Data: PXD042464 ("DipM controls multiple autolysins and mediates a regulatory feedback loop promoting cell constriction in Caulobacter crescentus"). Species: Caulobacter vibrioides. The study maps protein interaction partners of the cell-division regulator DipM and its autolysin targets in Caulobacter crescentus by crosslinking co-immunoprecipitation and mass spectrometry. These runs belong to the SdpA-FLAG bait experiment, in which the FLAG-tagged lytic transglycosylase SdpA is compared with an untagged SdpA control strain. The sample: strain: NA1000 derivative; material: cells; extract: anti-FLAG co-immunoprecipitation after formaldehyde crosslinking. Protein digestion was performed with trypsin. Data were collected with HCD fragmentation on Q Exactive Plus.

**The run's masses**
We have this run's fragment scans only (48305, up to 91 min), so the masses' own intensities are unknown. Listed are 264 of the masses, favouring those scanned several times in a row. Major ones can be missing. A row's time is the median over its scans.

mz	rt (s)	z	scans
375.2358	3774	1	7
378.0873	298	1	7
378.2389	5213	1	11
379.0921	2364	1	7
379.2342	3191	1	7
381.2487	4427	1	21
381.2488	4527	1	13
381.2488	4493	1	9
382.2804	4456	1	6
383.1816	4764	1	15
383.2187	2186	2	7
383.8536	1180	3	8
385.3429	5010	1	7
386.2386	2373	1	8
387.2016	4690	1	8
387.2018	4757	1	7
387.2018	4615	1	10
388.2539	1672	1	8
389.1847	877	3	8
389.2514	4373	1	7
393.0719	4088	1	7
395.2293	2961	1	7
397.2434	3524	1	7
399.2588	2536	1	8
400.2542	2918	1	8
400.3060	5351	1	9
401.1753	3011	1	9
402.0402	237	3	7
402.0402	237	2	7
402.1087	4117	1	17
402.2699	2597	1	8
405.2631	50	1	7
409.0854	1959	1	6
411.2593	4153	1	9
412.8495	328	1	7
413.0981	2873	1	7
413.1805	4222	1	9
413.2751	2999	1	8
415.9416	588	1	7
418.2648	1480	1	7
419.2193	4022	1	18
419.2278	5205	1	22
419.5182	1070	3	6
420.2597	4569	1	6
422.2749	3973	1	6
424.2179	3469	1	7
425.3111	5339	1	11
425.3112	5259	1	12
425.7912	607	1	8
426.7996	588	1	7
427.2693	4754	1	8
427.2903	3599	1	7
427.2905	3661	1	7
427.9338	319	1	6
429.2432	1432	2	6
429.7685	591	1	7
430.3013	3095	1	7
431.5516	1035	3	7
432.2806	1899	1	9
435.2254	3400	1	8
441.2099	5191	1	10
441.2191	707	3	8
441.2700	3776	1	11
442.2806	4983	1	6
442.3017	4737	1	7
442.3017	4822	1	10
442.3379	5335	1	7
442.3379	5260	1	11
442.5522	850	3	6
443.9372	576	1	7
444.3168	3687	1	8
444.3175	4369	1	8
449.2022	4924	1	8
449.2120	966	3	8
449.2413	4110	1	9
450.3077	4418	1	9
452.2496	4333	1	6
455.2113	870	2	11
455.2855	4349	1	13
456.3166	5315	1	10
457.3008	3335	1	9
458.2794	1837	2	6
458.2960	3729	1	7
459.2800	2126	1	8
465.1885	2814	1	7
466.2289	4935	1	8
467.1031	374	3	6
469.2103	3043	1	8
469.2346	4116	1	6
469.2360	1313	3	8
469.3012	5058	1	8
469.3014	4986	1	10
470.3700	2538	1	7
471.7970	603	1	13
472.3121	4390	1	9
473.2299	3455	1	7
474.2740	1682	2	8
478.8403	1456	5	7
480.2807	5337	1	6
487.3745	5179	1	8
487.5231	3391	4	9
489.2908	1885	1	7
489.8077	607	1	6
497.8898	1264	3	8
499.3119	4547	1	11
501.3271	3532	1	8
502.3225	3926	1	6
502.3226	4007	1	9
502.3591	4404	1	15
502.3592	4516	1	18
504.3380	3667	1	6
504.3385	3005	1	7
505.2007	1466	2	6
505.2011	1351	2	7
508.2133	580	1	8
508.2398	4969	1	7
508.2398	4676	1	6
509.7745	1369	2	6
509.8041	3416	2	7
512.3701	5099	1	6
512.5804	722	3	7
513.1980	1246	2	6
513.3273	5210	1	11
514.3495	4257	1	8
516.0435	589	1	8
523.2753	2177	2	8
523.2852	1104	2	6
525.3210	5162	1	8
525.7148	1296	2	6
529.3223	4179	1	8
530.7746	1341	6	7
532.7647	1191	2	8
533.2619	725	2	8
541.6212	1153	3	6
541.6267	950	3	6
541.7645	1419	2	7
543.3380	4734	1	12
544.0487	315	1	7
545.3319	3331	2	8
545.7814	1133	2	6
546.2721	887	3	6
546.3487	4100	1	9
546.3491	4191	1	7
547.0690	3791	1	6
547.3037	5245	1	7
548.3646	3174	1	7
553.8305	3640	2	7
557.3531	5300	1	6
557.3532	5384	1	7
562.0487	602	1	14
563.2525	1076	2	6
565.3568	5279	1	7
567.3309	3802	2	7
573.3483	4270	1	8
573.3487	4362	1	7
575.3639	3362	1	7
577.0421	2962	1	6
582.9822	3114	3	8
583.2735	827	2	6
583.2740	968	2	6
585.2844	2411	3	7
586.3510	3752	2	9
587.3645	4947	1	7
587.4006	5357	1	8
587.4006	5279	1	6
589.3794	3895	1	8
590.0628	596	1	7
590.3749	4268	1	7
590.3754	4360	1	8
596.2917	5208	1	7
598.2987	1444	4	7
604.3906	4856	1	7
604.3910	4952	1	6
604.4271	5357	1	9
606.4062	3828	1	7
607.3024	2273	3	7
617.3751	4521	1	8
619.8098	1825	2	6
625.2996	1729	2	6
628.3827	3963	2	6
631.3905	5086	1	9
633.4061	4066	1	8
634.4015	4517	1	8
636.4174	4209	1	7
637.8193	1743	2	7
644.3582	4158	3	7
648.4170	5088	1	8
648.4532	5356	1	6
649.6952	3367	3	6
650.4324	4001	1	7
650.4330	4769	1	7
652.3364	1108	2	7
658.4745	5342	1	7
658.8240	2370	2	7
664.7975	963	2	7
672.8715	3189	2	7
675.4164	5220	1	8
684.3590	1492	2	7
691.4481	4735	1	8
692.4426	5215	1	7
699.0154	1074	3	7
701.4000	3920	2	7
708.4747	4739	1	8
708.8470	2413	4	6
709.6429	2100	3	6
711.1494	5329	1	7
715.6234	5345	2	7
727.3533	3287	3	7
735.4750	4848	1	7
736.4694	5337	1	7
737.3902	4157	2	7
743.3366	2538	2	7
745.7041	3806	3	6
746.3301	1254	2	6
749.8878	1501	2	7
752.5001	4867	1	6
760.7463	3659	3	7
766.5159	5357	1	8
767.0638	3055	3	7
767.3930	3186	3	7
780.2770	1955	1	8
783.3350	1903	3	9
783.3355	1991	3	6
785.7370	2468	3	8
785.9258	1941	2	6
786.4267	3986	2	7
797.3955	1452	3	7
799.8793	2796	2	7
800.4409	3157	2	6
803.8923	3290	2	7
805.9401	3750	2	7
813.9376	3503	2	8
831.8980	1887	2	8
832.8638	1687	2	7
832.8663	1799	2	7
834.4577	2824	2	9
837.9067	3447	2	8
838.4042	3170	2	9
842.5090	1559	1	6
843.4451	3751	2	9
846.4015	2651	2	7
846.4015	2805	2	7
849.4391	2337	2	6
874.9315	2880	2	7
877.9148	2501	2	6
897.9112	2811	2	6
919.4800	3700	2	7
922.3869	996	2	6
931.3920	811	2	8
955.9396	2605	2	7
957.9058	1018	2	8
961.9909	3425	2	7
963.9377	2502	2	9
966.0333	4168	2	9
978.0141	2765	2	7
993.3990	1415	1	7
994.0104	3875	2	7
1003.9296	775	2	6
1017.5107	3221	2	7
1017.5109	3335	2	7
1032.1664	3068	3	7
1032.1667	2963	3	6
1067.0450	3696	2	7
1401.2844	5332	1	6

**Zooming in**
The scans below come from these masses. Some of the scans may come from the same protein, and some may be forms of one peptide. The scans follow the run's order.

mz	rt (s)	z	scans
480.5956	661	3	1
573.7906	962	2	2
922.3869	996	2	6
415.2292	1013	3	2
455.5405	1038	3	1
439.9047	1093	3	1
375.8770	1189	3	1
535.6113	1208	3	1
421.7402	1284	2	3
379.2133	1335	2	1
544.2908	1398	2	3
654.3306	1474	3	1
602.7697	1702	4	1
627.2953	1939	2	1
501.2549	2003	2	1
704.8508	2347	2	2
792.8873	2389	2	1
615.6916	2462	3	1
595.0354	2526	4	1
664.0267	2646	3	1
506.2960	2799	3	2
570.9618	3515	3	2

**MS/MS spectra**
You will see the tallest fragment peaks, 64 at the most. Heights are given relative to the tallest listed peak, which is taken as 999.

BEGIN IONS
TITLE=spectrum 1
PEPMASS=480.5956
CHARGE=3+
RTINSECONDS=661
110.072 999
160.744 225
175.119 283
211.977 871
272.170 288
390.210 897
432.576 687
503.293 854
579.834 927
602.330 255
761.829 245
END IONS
Explained peaks: 175.119 [y(1) +R] | 390.210 [y(4) +GSA] | 503.293 [y(5) +L] | 579.834 [y(10) 2+] | 432.576 [y(11) 3+ +H] | 110.072 [H immonium]
Best hit: SGHKREEILGSAR [strong, 90%]
Source protein: TetR-family transcriptional regulator (CCNA_00967, A0A0H3C628)

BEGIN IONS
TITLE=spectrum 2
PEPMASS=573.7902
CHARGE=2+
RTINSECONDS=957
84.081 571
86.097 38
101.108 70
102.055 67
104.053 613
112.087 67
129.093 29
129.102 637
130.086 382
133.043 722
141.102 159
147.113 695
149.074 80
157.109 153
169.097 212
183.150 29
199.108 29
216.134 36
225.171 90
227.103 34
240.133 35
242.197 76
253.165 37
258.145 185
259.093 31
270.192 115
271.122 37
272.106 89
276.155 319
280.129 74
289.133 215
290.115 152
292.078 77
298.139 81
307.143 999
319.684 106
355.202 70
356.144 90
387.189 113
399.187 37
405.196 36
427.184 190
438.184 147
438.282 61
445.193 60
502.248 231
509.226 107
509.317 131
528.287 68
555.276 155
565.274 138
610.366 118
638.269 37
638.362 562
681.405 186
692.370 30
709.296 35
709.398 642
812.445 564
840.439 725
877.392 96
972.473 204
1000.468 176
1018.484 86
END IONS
Explained peaks: 147.113 [y(1) +K] | 307.143 [y(2) +C[+57.0215]] | 438.184 [y(3) +M] | 709.296 [y(6) +AEA] | 877.392 [y(8) +PA] | 270.192 [b(2) +RL] | 438.282 [b(4) +PA] | 509.317 [b(5) +A] | 638.362 [b(6) +E] | 319.684 [b(6) 2+] | 709.398 [b(7) +A] | 355.202 [b(7) 2+] | 840.439 [b(8) +M] | 1000.468 [b(9) +C[+57.0215]] | 129.102 [y(1)-H2O] | 130.086 [y(1)-NH3] | 289.133 [y(2)-H2O] | 290.115 [y(2)-NH3] | 253.165 [b(2)-NH3] | 692.370 [b(7)-NH3] | 242.197 [a(2)] | 610.366 [a(6)] | 681.405 [a(7)] | 812.445 [a(8)] | 972.473 [a(9)] | 565.274 [prec-NH3 2+] | 141.102 [int(PA-CO)] | 169.097 [int(PA)] | 240.133 [int(PAA)] | 292.078 [int(MC[+57.0215])] | 84.081 [K-NH3 immonium] | 86.097 [L/I immonium] | 101.108 [K immonium] | 102.055 [E immonium] | 104.053 [M immonium] | 112.087 [R-NH3 immonium] | 133.043 [C(cam) immonium]
Best hit: RLPAAEAMC[+57.0215]K [very strong, 99%]
Source protein: Large ribosomal subunit protein uL22 (rplV, Q9A8U8)

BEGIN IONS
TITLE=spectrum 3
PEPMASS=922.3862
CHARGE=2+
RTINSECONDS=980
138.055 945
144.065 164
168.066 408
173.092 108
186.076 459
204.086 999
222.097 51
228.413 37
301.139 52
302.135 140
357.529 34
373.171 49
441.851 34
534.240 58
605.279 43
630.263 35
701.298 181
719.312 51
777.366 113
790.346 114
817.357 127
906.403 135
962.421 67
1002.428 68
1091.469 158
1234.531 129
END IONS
Explained peaks: no ion series assigned
Best hit: unidentified

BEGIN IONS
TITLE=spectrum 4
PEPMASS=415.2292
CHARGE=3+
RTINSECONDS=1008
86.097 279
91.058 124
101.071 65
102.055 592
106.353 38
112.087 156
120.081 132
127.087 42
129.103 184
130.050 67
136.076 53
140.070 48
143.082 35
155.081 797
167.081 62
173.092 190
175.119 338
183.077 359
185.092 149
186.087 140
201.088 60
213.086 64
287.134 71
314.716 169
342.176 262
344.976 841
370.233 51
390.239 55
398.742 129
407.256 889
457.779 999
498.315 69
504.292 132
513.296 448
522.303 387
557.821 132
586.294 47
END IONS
Explained peaks: 175.119 [y(1) +R] | 314.716 [y(5) 2+] | 407.256 [y(7) 2+ +GQ] | 457.779 [y(8) 2+ +T] | 522.303 [y(9) 2+ +E] | 557.821 [y(10) 2+ +A] | 201.088 [b(2) +EA] | 498.315 [y(4)-NH3] | 370.233 [y(6)-NH3 2+] | 398.742 [y(7)-NH3 2+] | 513.296 [y(9)-H2O 2+] | 183.077 [b(2)-H2O] | 102.055 [a(1)] | 173.092 [a(2)] | 186.087 [int(GQ)] | 287.134 [int(TGQ)] | 86.097 [L/I immonium] | 101.071 [Q immonium] | 112.087 [R-NH3 immonium]
Best hit: EAETGQLALRR [very strong, 99%]
Source protein: Threonine--tRNA ligase (thrS, B8GZS7)

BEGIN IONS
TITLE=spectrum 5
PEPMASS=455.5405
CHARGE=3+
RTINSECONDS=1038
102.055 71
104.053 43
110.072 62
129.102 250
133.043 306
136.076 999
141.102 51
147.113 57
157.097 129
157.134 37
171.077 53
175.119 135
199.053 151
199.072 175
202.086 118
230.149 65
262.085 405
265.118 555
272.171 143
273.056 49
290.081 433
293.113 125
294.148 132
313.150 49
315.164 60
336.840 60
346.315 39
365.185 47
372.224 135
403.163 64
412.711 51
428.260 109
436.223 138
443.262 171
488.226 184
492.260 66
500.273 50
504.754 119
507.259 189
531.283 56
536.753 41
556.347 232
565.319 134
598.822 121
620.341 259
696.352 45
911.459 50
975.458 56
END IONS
Explained peaks: 175.119 [y(1) +R] | 492.260 [y(4) +GIM[+15.9949]] | 315.164 [y(5) 2+ +H] | 975.458 [y(9)] | 488.226 [y(9) 2+] | 536.753 [y(10) 2+ +P] | 293.113 [b(2) +YE] | 428.260 [y(4)-CH4SO] | 565.319 [y(5)-CH4SO] | 504.754 [y(10)-CH4SO 2+] | 265.118 [a(2)] | 313.150 [int(PSGA)] | 102.055 [E immonium] | 104.053 [M immonium] | 110.072 [H immonium] | 136.076 [Y immonium]
Best hit: YEPSGAMHGIM[+15.9949]R [strong, 90%]
Source protein: Threonine--tRNA ligase (thrS, B8GZS7)

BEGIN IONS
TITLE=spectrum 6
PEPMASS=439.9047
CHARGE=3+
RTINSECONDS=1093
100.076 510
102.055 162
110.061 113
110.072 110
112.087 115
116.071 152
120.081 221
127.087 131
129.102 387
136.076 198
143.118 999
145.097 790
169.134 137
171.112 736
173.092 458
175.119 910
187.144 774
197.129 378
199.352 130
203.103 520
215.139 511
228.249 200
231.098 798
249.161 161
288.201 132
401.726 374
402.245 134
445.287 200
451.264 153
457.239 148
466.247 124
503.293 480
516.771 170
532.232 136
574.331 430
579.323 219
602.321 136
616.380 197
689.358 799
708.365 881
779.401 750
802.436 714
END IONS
Explained peaks: 175.119 [y(1) +R] | 445.287 [y(4) +AKA] | 574.331 [y(5) +E] | 689.358 [y(6) +D] | 802.436 [y(7) +I] | 401.726 [y(7) 2+] | 466.247 [y(8) 2+ +E] | 516.771 [y(9) 2+ +T] | 173.092 [b(2) +AT] | 457.239 [y(8)-H2O 2+] | 145.097 [a(2)] | 102.055 [E immonium] | 112.087 [R-NH3 immonium]
Best hit: ATITEIDEAKAR [very strong, 99%]
Source protein: 3-hydroxybutyryl-CoA dehydratase (CCNA_00741, A0A0H3C6G7)
Likely interfering peptide: VAEQYLR [z=2] - 171.112 [b(2)] | 288.201 [y(2)] | 451.264 [y(3)] | 579.323 [y(4)] | 708.365 [y(5)] | 779.401 [y(6)]

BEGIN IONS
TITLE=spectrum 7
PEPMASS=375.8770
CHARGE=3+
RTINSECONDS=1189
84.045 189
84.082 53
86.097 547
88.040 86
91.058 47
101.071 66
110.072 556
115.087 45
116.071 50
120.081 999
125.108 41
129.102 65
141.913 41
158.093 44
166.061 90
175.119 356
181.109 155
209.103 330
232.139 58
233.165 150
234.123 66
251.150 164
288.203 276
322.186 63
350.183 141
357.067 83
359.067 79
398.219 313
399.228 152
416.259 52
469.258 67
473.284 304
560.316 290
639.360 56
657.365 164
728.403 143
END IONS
Explained peaks: 175.119 [y(1) +R] | 288.203 [y(2) +I] | 416.259 [y(3) +Q] | 473.284 [y(4) +G] | 560.316 [y(5) +S] | 657.365 [y(6) +P] | 728.403 [y(7) +A] | 398.219 [b(3) +FIH] | 469.258 [b(4) +A] | 158.093 [y(1)-NH3] | 639.360 [y(6)-H2O] | 233.165 [a(2)] | 181.109 [int(HA-CO)] | 209.103 [int(HA)] | 251.150 [int(IH)] | 322.186 [int(IHA)] | 84.045 [Q-NH3 immonium] | 86.097 [L/I immonium] | 101.071 [Q immonium] | 110.072 [H immonium] | 120.081 [F immonium]
Best hit: FIHAPSGQIR [very strong, 99%]
Source protein: N-acyl-D-glucosamine 2-epimerase (CCNA_03732, A0A0H3CCZ1)

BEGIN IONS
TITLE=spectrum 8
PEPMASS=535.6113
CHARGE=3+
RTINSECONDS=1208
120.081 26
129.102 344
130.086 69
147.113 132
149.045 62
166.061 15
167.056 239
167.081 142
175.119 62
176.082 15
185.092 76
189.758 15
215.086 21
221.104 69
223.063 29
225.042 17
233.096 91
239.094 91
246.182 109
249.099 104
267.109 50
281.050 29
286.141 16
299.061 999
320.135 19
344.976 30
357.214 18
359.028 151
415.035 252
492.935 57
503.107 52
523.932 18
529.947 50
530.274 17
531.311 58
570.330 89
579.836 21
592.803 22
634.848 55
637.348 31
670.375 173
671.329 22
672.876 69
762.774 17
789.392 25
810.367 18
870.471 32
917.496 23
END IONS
Explained peaks: 147.113 [y(1) +K] | 246.182 [y(2) +V] | 531.311 [y(5) +GVE] | 789.392 [y(7) +EE] | 917.496 [y(8) +K] | 579.836 [y(10) 2+ +KL] | 637.348 [y(11) 2+ +D] | 672.876 [y(12) 2+ +A] | 129.102 [y(1)-H2O] | 130.086 [y(1)-NH3] | 357.214 [y(3)-H2O] | 671.329 [b(12)-H2O 2+] | 233.096 [a(2)]
Best hit: EMADKLKEEGVEVK [very strong, 99%]
Source protein: NAD(P) transhydrogenase subunit beta (CCNA_03412, A0A0H3CEU9)

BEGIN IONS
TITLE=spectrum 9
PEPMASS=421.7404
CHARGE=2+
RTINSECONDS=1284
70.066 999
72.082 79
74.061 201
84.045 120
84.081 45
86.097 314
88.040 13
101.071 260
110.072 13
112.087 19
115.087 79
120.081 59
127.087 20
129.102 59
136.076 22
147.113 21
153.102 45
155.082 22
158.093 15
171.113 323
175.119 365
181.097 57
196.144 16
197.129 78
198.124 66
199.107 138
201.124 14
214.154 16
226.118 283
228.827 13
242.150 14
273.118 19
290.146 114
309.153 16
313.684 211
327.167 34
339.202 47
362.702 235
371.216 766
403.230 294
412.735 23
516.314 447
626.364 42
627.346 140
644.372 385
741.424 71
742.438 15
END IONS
Explained peaks: 175.119 [y(1) +R] | 290.146 [y(2) +D] | 403.230 [y(3) +L] | 516.314 [y(4) +I] | 644.372 [y(5) +Q] | 741.424 [y(6) +P] | 371.216 [y(6) 2+] | 199.107 [b(2) +TP] | 327.167 [b(3) +Q] | 158.093 [y(1)-NH3] | 273.118 [y(2)-NH3] | 626.364 [y(5)-H2O] | 627.346 [y(5)-NH3] | 313.684 [y(5)-H2O 2+] | 362.702 [y(6)-NH3 2+] | 181.097 [b(2)-H2O] | 309.153 [b(3)-H2O] | 74.061 [a(1)] | 171.113 [a(2)] | 412.735 [prec-H2O 2+] | 198.124 [int(PQ-CO)] | 214.154 [int(QI-CO)] | 226.118 [int(PQ)] | 242.150 [int(QI)] | 339.202 [int(PQI)] | 70.066 [P immonium] | 84.045 [Q-NH3 immonium] | 86.097 [L/I immonium] | 88.040 [D immonium] | 101.071 [Q immonium] | 112.087 [R-NH3 immonium]
Best hit: TPQILDR [very strong, 99%]
Source protein: Threonine--tRNA ligase (thrS, B8GZS7)

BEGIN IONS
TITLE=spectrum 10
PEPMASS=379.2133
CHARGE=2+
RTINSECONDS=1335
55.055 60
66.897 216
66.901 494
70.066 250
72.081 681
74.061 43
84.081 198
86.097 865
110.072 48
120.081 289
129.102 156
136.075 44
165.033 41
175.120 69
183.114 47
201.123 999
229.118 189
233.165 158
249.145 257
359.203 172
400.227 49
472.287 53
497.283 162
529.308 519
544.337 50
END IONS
Explained peaks: 175.120 [y(1) +R] | 359.203 [y(3) +SP] | 472.287 [y(4) +I] | 529.308 [y(5) +G] | 229.118 [b(2) +DL] | 201.123 [a(2)] | 70.066 [P immonium] | 86.097 [L/I immonium]
Best hit: DLGISPR [very strong, 98%]
Source protein: Two-component response regulator FixJ (fixJ, A0A0H3C6K9)

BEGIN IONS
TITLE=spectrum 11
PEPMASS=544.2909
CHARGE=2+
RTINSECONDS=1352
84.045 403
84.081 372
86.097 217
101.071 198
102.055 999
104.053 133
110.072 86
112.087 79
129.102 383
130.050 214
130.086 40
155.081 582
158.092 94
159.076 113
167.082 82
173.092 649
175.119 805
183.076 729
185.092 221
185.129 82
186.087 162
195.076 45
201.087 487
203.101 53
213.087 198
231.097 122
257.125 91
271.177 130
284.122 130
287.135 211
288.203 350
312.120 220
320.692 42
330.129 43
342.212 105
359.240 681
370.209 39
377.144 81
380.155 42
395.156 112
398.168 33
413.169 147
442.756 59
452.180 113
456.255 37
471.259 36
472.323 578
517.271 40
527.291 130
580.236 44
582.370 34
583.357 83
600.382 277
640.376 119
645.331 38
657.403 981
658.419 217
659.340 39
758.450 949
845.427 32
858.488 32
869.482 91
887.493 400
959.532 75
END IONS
Explained peaks: 175.119 [y(1) +R] | 288.203 [y(2) +L] | 359.240 [y(3) +A] | 472.323 [y(4) +L] | 600.382 [y(5) +Q] | 657.403 [y(6) +G] | 758.450 [y(7) +T] | 887.493 [y(8) +E] | 201.087 [b(2) +EA] | 330.129 [b(3) +E] | 158.092 [y(1)-NH3] | 271.177 [y(2)-NH3] | 342.212 [y(3)-NH3] | 583.357 [y(5)-NH3] | 640.376 [y(6)-NH3] | 320.692 [y(6)-NH3 2+] | 869.482 [y(8)-H2O] | 471.259 [y(9)-NH3 2+] | 183.076 [b(2)-H2O] | 312.120 [b(3)-H2O] | 413.169 [b(4)-H2O] | 102.055 [a(1)] | 173.092 [a(2)] | 159.076 [int(TG)] | 185.129 [int(LA)] | 186.087 [int(GQ)] | 203.101 [int(ET-CO)] | 213.087 [int(ET-H2O)] | 231.097 [int(ET)] | 287.135 [int(TGQ)] | 370.209 [int(GQLA)] | 84.045 [E-H2O immonium] | 86.097 [L/I immonium] | 101.071 [Q immonium] | 112.087 [R-NH3 immonium]
Best hit: EAETGQLALR [very strong, 99%]
Source protein: Threonine--tRNA ligase (thrS, B8GZS7)

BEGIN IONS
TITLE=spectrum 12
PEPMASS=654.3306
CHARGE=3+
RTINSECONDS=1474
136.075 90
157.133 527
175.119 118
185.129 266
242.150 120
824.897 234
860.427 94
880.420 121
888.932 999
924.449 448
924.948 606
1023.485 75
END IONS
Explained peaks: 175.119 [y(1) +R] | 824.897 [y(13) 2+] | 860.427 [y(14) 2+ +A] | 888.932 [y(15) 2+ +G] | 924.449 [y(16) 2+ +A] | 185.129 [b(2) +LA] | 242.150 [b(3) +G] | 880.420 [y(15)-NH3 2+] | 157.133 [a(2)] | 136.075 [Y immonium] | 924.948 [y(16) 2+ isotope]
Best hit: LAGAYWRGDQNNAQLQR [strong, 90%]
Source protein: Threonine--tRNA ligase (thrS, B8GZS7)

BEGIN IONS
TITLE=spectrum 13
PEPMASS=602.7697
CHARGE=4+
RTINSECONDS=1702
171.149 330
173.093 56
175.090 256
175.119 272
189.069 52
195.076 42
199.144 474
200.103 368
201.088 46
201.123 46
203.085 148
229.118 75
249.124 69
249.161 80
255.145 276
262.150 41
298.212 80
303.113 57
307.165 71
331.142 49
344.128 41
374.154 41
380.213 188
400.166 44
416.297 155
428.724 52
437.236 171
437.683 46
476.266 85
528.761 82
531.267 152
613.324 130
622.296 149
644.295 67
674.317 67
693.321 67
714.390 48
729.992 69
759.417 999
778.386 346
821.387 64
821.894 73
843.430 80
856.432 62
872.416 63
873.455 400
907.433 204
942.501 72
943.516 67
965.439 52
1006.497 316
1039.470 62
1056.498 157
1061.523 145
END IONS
Explained peaks: 175.119 [y(1) +R] | 476.266 [y(4) +GIM] | 613.324 [y(5) +H] | 307.165 [y(5) 2+] | 872.416 [y(8) +GAM] | 1056.498 [y(10) +PS] | 528.761 [y(10) 2+] | 821.387 [y(14) 2+] | 965.439 [y(17) 2+ +GAC[+57.0215]] | 203.085 [b(2) +MA] | 1039.470 [y(10)-NH3] | 175.090 [a(2)] | 821.894 [y(14) 2+ isotope]
Best hit: MAEFGAC[+57.0215]HRYEPSGAMHGIMR [strong, 90%]
Source protein: Threonine--tRNA ligase (thrS, B8GZS7)
Likely interfering peptide: VVVEGVNM[+15.9949]VSR [z=2] - 199.144 [b(2)] | 262.150 [y(2)] | 298.212 [b(3)] | 622.296 [y(5)] | 778.386 [y(7)] | 907.433 [y(8)] | 1006.497 [y(9)]

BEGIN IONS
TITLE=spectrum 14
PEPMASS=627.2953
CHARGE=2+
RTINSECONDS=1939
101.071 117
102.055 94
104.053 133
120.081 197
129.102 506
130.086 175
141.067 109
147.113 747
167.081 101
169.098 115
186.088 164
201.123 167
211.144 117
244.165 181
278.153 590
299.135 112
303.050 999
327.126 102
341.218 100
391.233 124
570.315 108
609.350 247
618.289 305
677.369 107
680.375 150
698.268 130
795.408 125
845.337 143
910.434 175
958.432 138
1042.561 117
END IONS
Explained peaks: 147.113 [y(1) +K] | 278.153 [y(2) +M] | 391.233 [y(3) +I] | 609.350 [y(5) +AF] | 680.375 [y(6) +A] | 795.408 [y(7) +D] | 910.434 [y(8) +D] | 186.088 [b(2) +QG] | 129.102 [y(1)-H2O] | 130.086 [y(1)-NH3] | 327.126 [b(4)-NH3] | 698.268 [b(8)-H2O] | 845.337 [b(9)-H2O] | 958.432 [b(10)-H2O] | 101.071 [a(1)] | 618.289 [prec-H2O 2+] | 104.053 [M immonium] | 120.081 [F immonium]
Best hit: QGSADDAAFIMK [very strong, 99%]
Source protein: NAD(P) transhydrogenase subunit beta (CCNA_03412, A0A0H3CEU9)

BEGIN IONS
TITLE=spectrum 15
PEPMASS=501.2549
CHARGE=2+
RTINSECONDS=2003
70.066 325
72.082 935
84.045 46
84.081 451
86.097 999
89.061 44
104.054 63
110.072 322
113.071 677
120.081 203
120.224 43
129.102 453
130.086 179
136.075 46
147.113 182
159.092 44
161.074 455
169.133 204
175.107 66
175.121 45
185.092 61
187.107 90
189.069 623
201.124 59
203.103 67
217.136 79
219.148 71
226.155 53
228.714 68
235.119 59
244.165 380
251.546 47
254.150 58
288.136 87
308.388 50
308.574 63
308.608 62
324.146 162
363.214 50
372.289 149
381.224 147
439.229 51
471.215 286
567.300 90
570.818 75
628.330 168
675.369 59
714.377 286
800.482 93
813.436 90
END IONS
Explained peaks: 147.113 [y(1) +K] | 244.165 [y(2) +P] | 381.224 [y(3) +H] | 567.300 [y(4) +W] | 714.377 [y(5) +F] | 813.436 [y(6) +V] | 189.069 [b(2) +GM] | 288.136 [b(3) +V] | 129.102 [y(1)-H2O] | 130.086 [y(1)-NH3] | 226.155 [y(2)-H2O] | 363.214 [y(3)-H2O] | 161.074 [a(2)] | 235.119 [int(HP)] | 324.146 [int(WH)] | 471.215 [int(FWH)] | 70.066 [P immonium] | 72.082 [V immonium] | 84.081 [K-NH3 immonium] | 104.054 [M immonium] | 110.072 [H immonium] | 120.081 [F immonium] | 159.092 [W immonium]
Best hit: GMVFWHPK [very strong, 99%]
Source protein: Threonine--tRNA ligase (thrS, B8GZS7)

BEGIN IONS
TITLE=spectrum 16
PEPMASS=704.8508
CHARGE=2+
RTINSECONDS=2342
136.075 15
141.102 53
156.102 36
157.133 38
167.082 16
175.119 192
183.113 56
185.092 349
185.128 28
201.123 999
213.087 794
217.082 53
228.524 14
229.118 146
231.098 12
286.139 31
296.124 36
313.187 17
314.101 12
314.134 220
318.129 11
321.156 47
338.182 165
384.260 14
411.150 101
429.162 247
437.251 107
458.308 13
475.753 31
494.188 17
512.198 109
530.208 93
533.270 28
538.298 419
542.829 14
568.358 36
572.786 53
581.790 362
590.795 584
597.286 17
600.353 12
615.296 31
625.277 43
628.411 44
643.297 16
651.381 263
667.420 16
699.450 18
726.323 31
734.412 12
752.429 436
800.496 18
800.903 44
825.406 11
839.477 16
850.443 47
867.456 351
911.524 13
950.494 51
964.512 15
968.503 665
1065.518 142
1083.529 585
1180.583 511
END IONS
Explained peaks: 175.119 [y(1) +R] | 338.182 [y(2) +Y] | 437.251 [y(3) +V] | 538.298 [y(4) +T] | 651.381 [y(5) +I] | 752.429 [y(6) +T] | 867.456 [y(7) +D] | 968.503 [y(8) +T] | 1083.529 [y(9) +D] | 1180.583 [y(10) +P] | 590.795 [y(10) 2+] | 229.118 [b(2) +DL] | 321.156 [y(2)-NH3] | 734.412 [y(6)-H2O] | 950.494 [y(8)-H2O] | 475.753 [y(8)-H2O 2+] | 1065.518 [y(9)-H2O] | 581.790 [y(10)-H2O 2+] | 201.123 [a(2)] | 185.092 [int(PD-CO)] | 213.087 [int(PD)] | 217.082 [int(DT)] | 296.124 [int(PDT-H2O)] | 314.134 [int(PDT)] | 318.129 [int(TDT)] | 429.162 [int(PDTD)] | 530.208 [int(PDTDT)] | 643.297 [int(PDTDTI)] | 136.075 [Y immonium]
Best hit: DLPDTDTITVYR [very strong, 99%]
Source protein: Threonine--tRNA ligase (thrS, B8GZS7)

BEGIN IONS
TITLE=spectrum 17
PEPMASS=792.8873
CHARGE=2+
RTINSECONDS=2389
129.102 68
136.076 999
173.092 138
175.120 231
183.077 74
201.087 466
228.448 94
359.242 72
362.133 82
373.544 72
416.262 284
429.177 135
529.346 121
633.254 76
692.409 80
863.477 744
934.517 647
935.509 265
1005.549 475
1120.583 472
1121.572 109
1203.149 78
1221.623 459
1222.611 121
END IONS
Explained peaks: 175.120 [y(1) +R] | 359.242 [y(3) +AI] | 416.262 [y(4) +G] | 529.346 [y(5) +I] | 692.409 [y(6) +Y] | 863.477 [y(8) +GN] | 934.517 [y(9) +A] | 1005.549 [y(10) +A] | 1120.583 [y(11) +D] | 1221.623 [y(12) +T] | 201.087 [b(2) +EA] | 183.077 [b(2)-H2O] | 633.254 [b(6)-H2O] | 173.092 [a(2)] | 136.076 [Y immonium]
Best hit: EAYTDAAGNYIGAIR [very strong, 99%]
Source protein: Cell division coordinator CpoB (ybgF, A0A0H3CBB8)

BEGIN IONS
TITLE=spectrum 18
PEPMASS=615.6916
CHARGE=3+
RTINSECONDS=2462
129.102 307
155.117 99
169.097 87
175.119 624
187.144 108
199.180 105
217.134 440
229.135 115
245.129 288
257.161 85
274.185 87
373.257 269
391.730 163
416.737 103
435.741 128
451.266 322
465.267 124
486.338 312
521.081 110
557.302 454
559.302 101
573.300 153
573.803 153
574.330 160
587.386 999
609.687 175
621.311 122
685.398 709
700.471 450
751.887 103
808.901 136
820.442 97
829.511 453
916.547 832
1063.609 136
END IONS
Explained peaks: 175.119 [y(1) +R] | 274.185 [y(2) +V] | 373.257 [y(3) +V] | 486.338 [y(4) +I] | 587.386 [y(5) +T] | 700.471 [y(6) +I] | 829.511 [y(7) +E] | 916.547 [y(8) +S] | 1063.609 [y(9) +F] | 557.302 [b(5)] | 685.398 [b(6) +K] | 391.730 [b(7) 2+ +P] | 465.267 [b(8) 2+ +F] | 573.300 [b(10) 2+ +SE] | 257.161 [y(2)-NH3] | 609.687 [prec-H2O 3+] | 217.134 [int(PF-CO)] | 245.129 [int(PF)] | 573.803 [b(10) 2+ isotope]
Best hit: ATRVEKPFSEITIVVR [very strong, 99%]
Source protein: Large ribosomal subunit protein uL22 (rplV, Q9A8U8)

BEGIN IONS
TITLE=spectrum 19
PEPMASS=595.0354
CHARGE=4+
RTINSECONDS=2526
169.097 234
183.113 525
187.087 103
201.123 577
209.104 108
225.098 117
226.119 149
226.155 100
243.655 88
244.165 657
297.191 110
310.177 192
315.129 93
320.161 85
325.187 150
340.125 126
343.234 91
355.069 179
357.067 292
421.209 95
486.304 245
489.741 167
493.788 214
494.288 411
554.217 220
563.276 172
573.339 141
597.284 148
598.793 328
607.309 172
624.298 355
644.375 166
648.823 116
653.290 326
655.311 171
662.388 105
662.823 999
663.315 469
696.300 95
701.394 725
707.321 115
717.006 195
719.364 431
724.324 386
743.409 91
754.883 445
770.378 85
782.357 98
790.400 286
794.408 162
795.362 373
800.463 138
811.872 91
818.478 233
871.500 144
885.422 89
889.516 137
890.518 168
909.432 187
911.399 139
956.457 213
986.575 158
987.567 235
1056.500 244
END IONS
Explained peaks: 310.177 [y(2) +YK] | 624.298 [y(5) +GEQ] | 794.408 [y(7) +GI] | 909.432 [y(8) +D] | 1056.500 [y(9) +F] | 597.284 [y(10) 2+ +H] | 717.006 [y(18) 3+] | 421.209 [y(3)-NH3] | 782.357 [b(6)-H2O] | 911.399 [b(7)-H2O] | 811.872 [b(14)-H2O 2+] | 201.123 [a(2)]
Best hit: EVWDRNEAIAHFDGIGEQYK [strong, 90%]
Source protein: Threonine--tRNA ligase (thrS, B8GZS7)
Likely interfering peptide: LRDADAAAGHFAQIAAVGASPITR [z=4] - 486.304 [y(4)] | 573.339 [y(5)] | 644.375 [y(6)] | 701.394 [y(7)] | 800.463 [y(8)] | 871.500 [y(9)]

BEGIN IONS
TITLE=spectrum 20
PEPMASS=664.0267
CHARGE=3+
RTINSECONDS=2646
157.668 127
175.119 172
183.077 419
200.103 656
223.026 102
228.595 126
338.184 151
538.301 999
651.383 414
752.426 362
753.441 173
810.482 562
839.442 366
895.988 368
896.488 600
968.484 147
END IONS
Compared with scan 16, this peptide measures about 581.37 Da heavier. The peaks in common include scan 16's y(1), y(2), y(4), y(5) and y(6). Moved by the same mass: that scan's b(2) to 810.482 (b(7) here).
Explained peaks: 175.119 [y(1) +R] | 338.184 [y(2) +Y] | 538.301 [y(4) +TV] | 651.383 [y(5) +I] | 752.426 [y(6) +T] | 839.442 [y(14) 2+] | 895.988 [y(15) 2+ +I] | 200.103 [b(2) +AQ] | 810.482 [b(7)] | 183.077 [b(2)-NH3] | 896.488 [y(15) 2+ isotope]
Best hit: AQIIRDLPDTDTITVYR [very strong, 99%]
Source protein: Threonine--tRNA ligase (thrS, B8GZS7)

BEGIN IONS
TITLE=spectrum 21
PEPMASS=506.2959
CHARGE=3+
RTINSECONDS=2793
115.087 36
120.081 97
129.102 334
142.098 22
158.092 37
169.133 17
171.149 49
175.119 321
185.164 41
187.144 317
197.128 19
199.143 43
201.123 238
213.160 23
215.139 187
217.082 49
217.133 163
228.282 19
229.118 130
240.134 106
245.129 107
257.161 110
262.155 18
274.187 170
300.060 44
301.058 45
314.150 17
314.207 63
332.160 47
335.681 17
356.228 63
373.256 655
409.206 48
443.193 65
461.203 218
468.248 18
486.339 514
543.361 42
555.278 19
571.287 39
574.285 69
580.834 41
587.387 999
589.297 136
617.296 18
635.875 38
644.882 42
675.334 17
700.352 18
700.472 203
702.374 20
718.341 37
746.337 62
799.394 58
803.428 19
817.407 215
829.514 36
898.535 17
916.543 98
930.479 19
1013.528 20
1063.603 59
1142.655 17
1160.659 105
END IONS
Compared with scan 18, the neutral mass is about 328.19 Da lighter. The peaks in common include scan 18's y(2), y(3), y(4), y(5), y(6), y(7), y(8) and y(9). Moved by the same mass, divided by the ion's charge: scan 18's b(5) to 229.118 (b(2) here), b(10) 2+ to 409.206 (b(7) 2+ here).
Explained peaks: 175.119 [y(1) +R] | 274.187 [y(2) +V] | 373.256 [y(3) +V] | 486.339 [y(4) +I] | 587.387 [y(5) +T] | 700.472 [y(6) +I] | 829.514 [y(7) +E] | 916.543 [y(8) +S] | 1063.603 [y(9) +F] | 1160.659 [y(10) +P] | 580.834 [y(10) 2+] | 644.882 [y(11) 2+ +K] | 229.118 [b(2) +VE] | 817.407 [b(7)] | 409.206 [b(7) 2+] | 158.092 [y(1)-NH3] | 257.161 [y(2)-NH3] | 356.228 [y(3)-NH3] | 898.535 [y(8)-H2O] | 1142.655 [y(10)-H2O] | 635.875 [y(11)-H2O 2+] | 335.681 [b(6)-H2O 2+] | 799.394 [b(7)-H2O] | 1013.528 [b(9)-H2O] | 201.123 [a(2)] | 171.149 [int(VV-CO)] | 185.164 [int(IV-CO)] | 187.144 [int(IT-CO)] | 197.128 [int(IT-H2O)] | 199.143 [int(VV)] | 213.160 [int(IV)] | 215.139 [int(IT)] | 217.082 [int(SE)] | 217.133 [int(PF-CO)] | 245.129 [int(PF)] | 314.150 [int(PFS-H2O)] | 314.207 [int(TIV)] | 332.160 [int(PFS)] | 461.203 [int(PFSE)] | 574.285 [int(PFSEI)] | 675.334 [int(PFSEIT)] | 120.081 [F immonium]
Best hit: VEKPFSEITIVVR [very strong, 99%]
Source protein: Large ribosomal subunit protein uL22 (rplV, Q9A8U8)

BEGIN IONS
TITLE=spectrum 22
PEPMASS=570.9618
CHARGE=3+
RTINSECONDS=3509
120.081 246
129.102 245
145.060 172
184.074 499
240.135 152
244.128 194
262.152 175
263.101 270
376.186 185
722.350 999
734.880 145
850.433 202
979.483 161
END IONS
Explained peaks: 262.152 [y(2) +SR] | 722.350 [y(6)] | 850.433 [y(7) +K] | 979.483 [y(8) +E] | 145.060 [b(2) +SG] | 244.128 [b(3) +V] | 263.101 [int(DF)] | 376.186 [int(IDF)] | 120.081 [F immonium]
Best hit: SGVIDFLEKPFSESR [strong, 90%]
Source protein: Two-component response regulator FixJ (fixJ, A0A0H3C6K9)

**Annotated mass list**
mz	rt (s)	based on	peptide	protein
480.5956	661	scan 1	SGHKREEILGSAR	TetR-family transcriptional regulator (A0A0H3C628)
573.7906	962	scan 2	RLPAAEAMC[+57.0215]K	rplV
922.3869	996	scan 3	no label	-
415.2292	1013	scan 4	EAETGQLALRR	thrS
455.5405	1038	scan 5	YEPSGAMHGIM[+15.9949]R	thrS
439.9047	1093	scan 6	ATITEIDEAKAR	3-hydroxybutyryl-CoA dehydratase (A0A0H3C6G7)
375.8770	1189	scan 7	FIHAPSGQIR	N-acyl-D-glucosamine 2-epimerase (A0A0H3CCZ1)
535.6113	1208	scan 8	EMADKLKEEGVEVK	NAD(P) transhydrogenase subunit beta (A0A0H3CEU9)
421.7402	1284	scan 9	TPQILDR	thrS
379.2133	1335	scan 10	DLGISPR	fixJ
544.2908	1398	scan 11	EAETGQLALR	thrS
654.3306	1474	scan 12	LAGAYWRGDQNNAQLQR	thrS
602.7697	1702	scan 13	MAEFGAC[+57.0215]HRYEPSGAMHGIMR	thrS
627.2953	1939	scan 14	QGSADDAAFIMK	NAD(P) transhydrogenase subunit beta (A0A0H3CEU9)
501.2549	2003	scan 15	GMVFWHPK	thrS
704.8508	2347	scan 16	DLPDTDTITVYR	thrS
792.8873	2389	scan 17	EAYTDAAGNYIGAIR	ybgF
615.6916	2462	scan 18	ATRVEKPFSEITIVVR	rplV
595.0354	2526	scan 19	EVWDRNEAIAHFDGIGEQYK	thrS
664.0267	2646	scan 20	AQIIRDLPDTDTITVYR	thrS
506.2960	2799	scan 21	VEKPFSEITIVVR	rplV
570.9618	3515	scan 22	SGVIDFLEKPFSESR	fixJ

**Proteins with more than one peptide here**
- Scans 2, 18 and 21: 3 peptides of Large ribosomal subunit protein uL22 (rplV, Q9A8U8). These scans cover residues 9-18 and 105-120 of its 126 residues.
- Scans 4, 5, 9, 11, 12, 13, 15, 16, 19 and 20: 10 peptides of Threonine--tRNA ligase (thrS, B8GZS7). These scans cover residues 142-178, 206-222, 267-274, 300-306, 361-381 and 606-616 of its 655 residues.
- Scans 8 and 14: 2 peptides of NAD(P) transhydrogenase subunit beta (CCNA_03412, A0A0H3CEU9). These scans cover residues 303-314 and 338-351 of its 472 residues.
- Scans 10 and 22: 2 peptides of Two-component response regulator FixJ (fixJ, A0A0H3C6K9). These scans cover residues 97-111 and 165-171 of its 202 residues.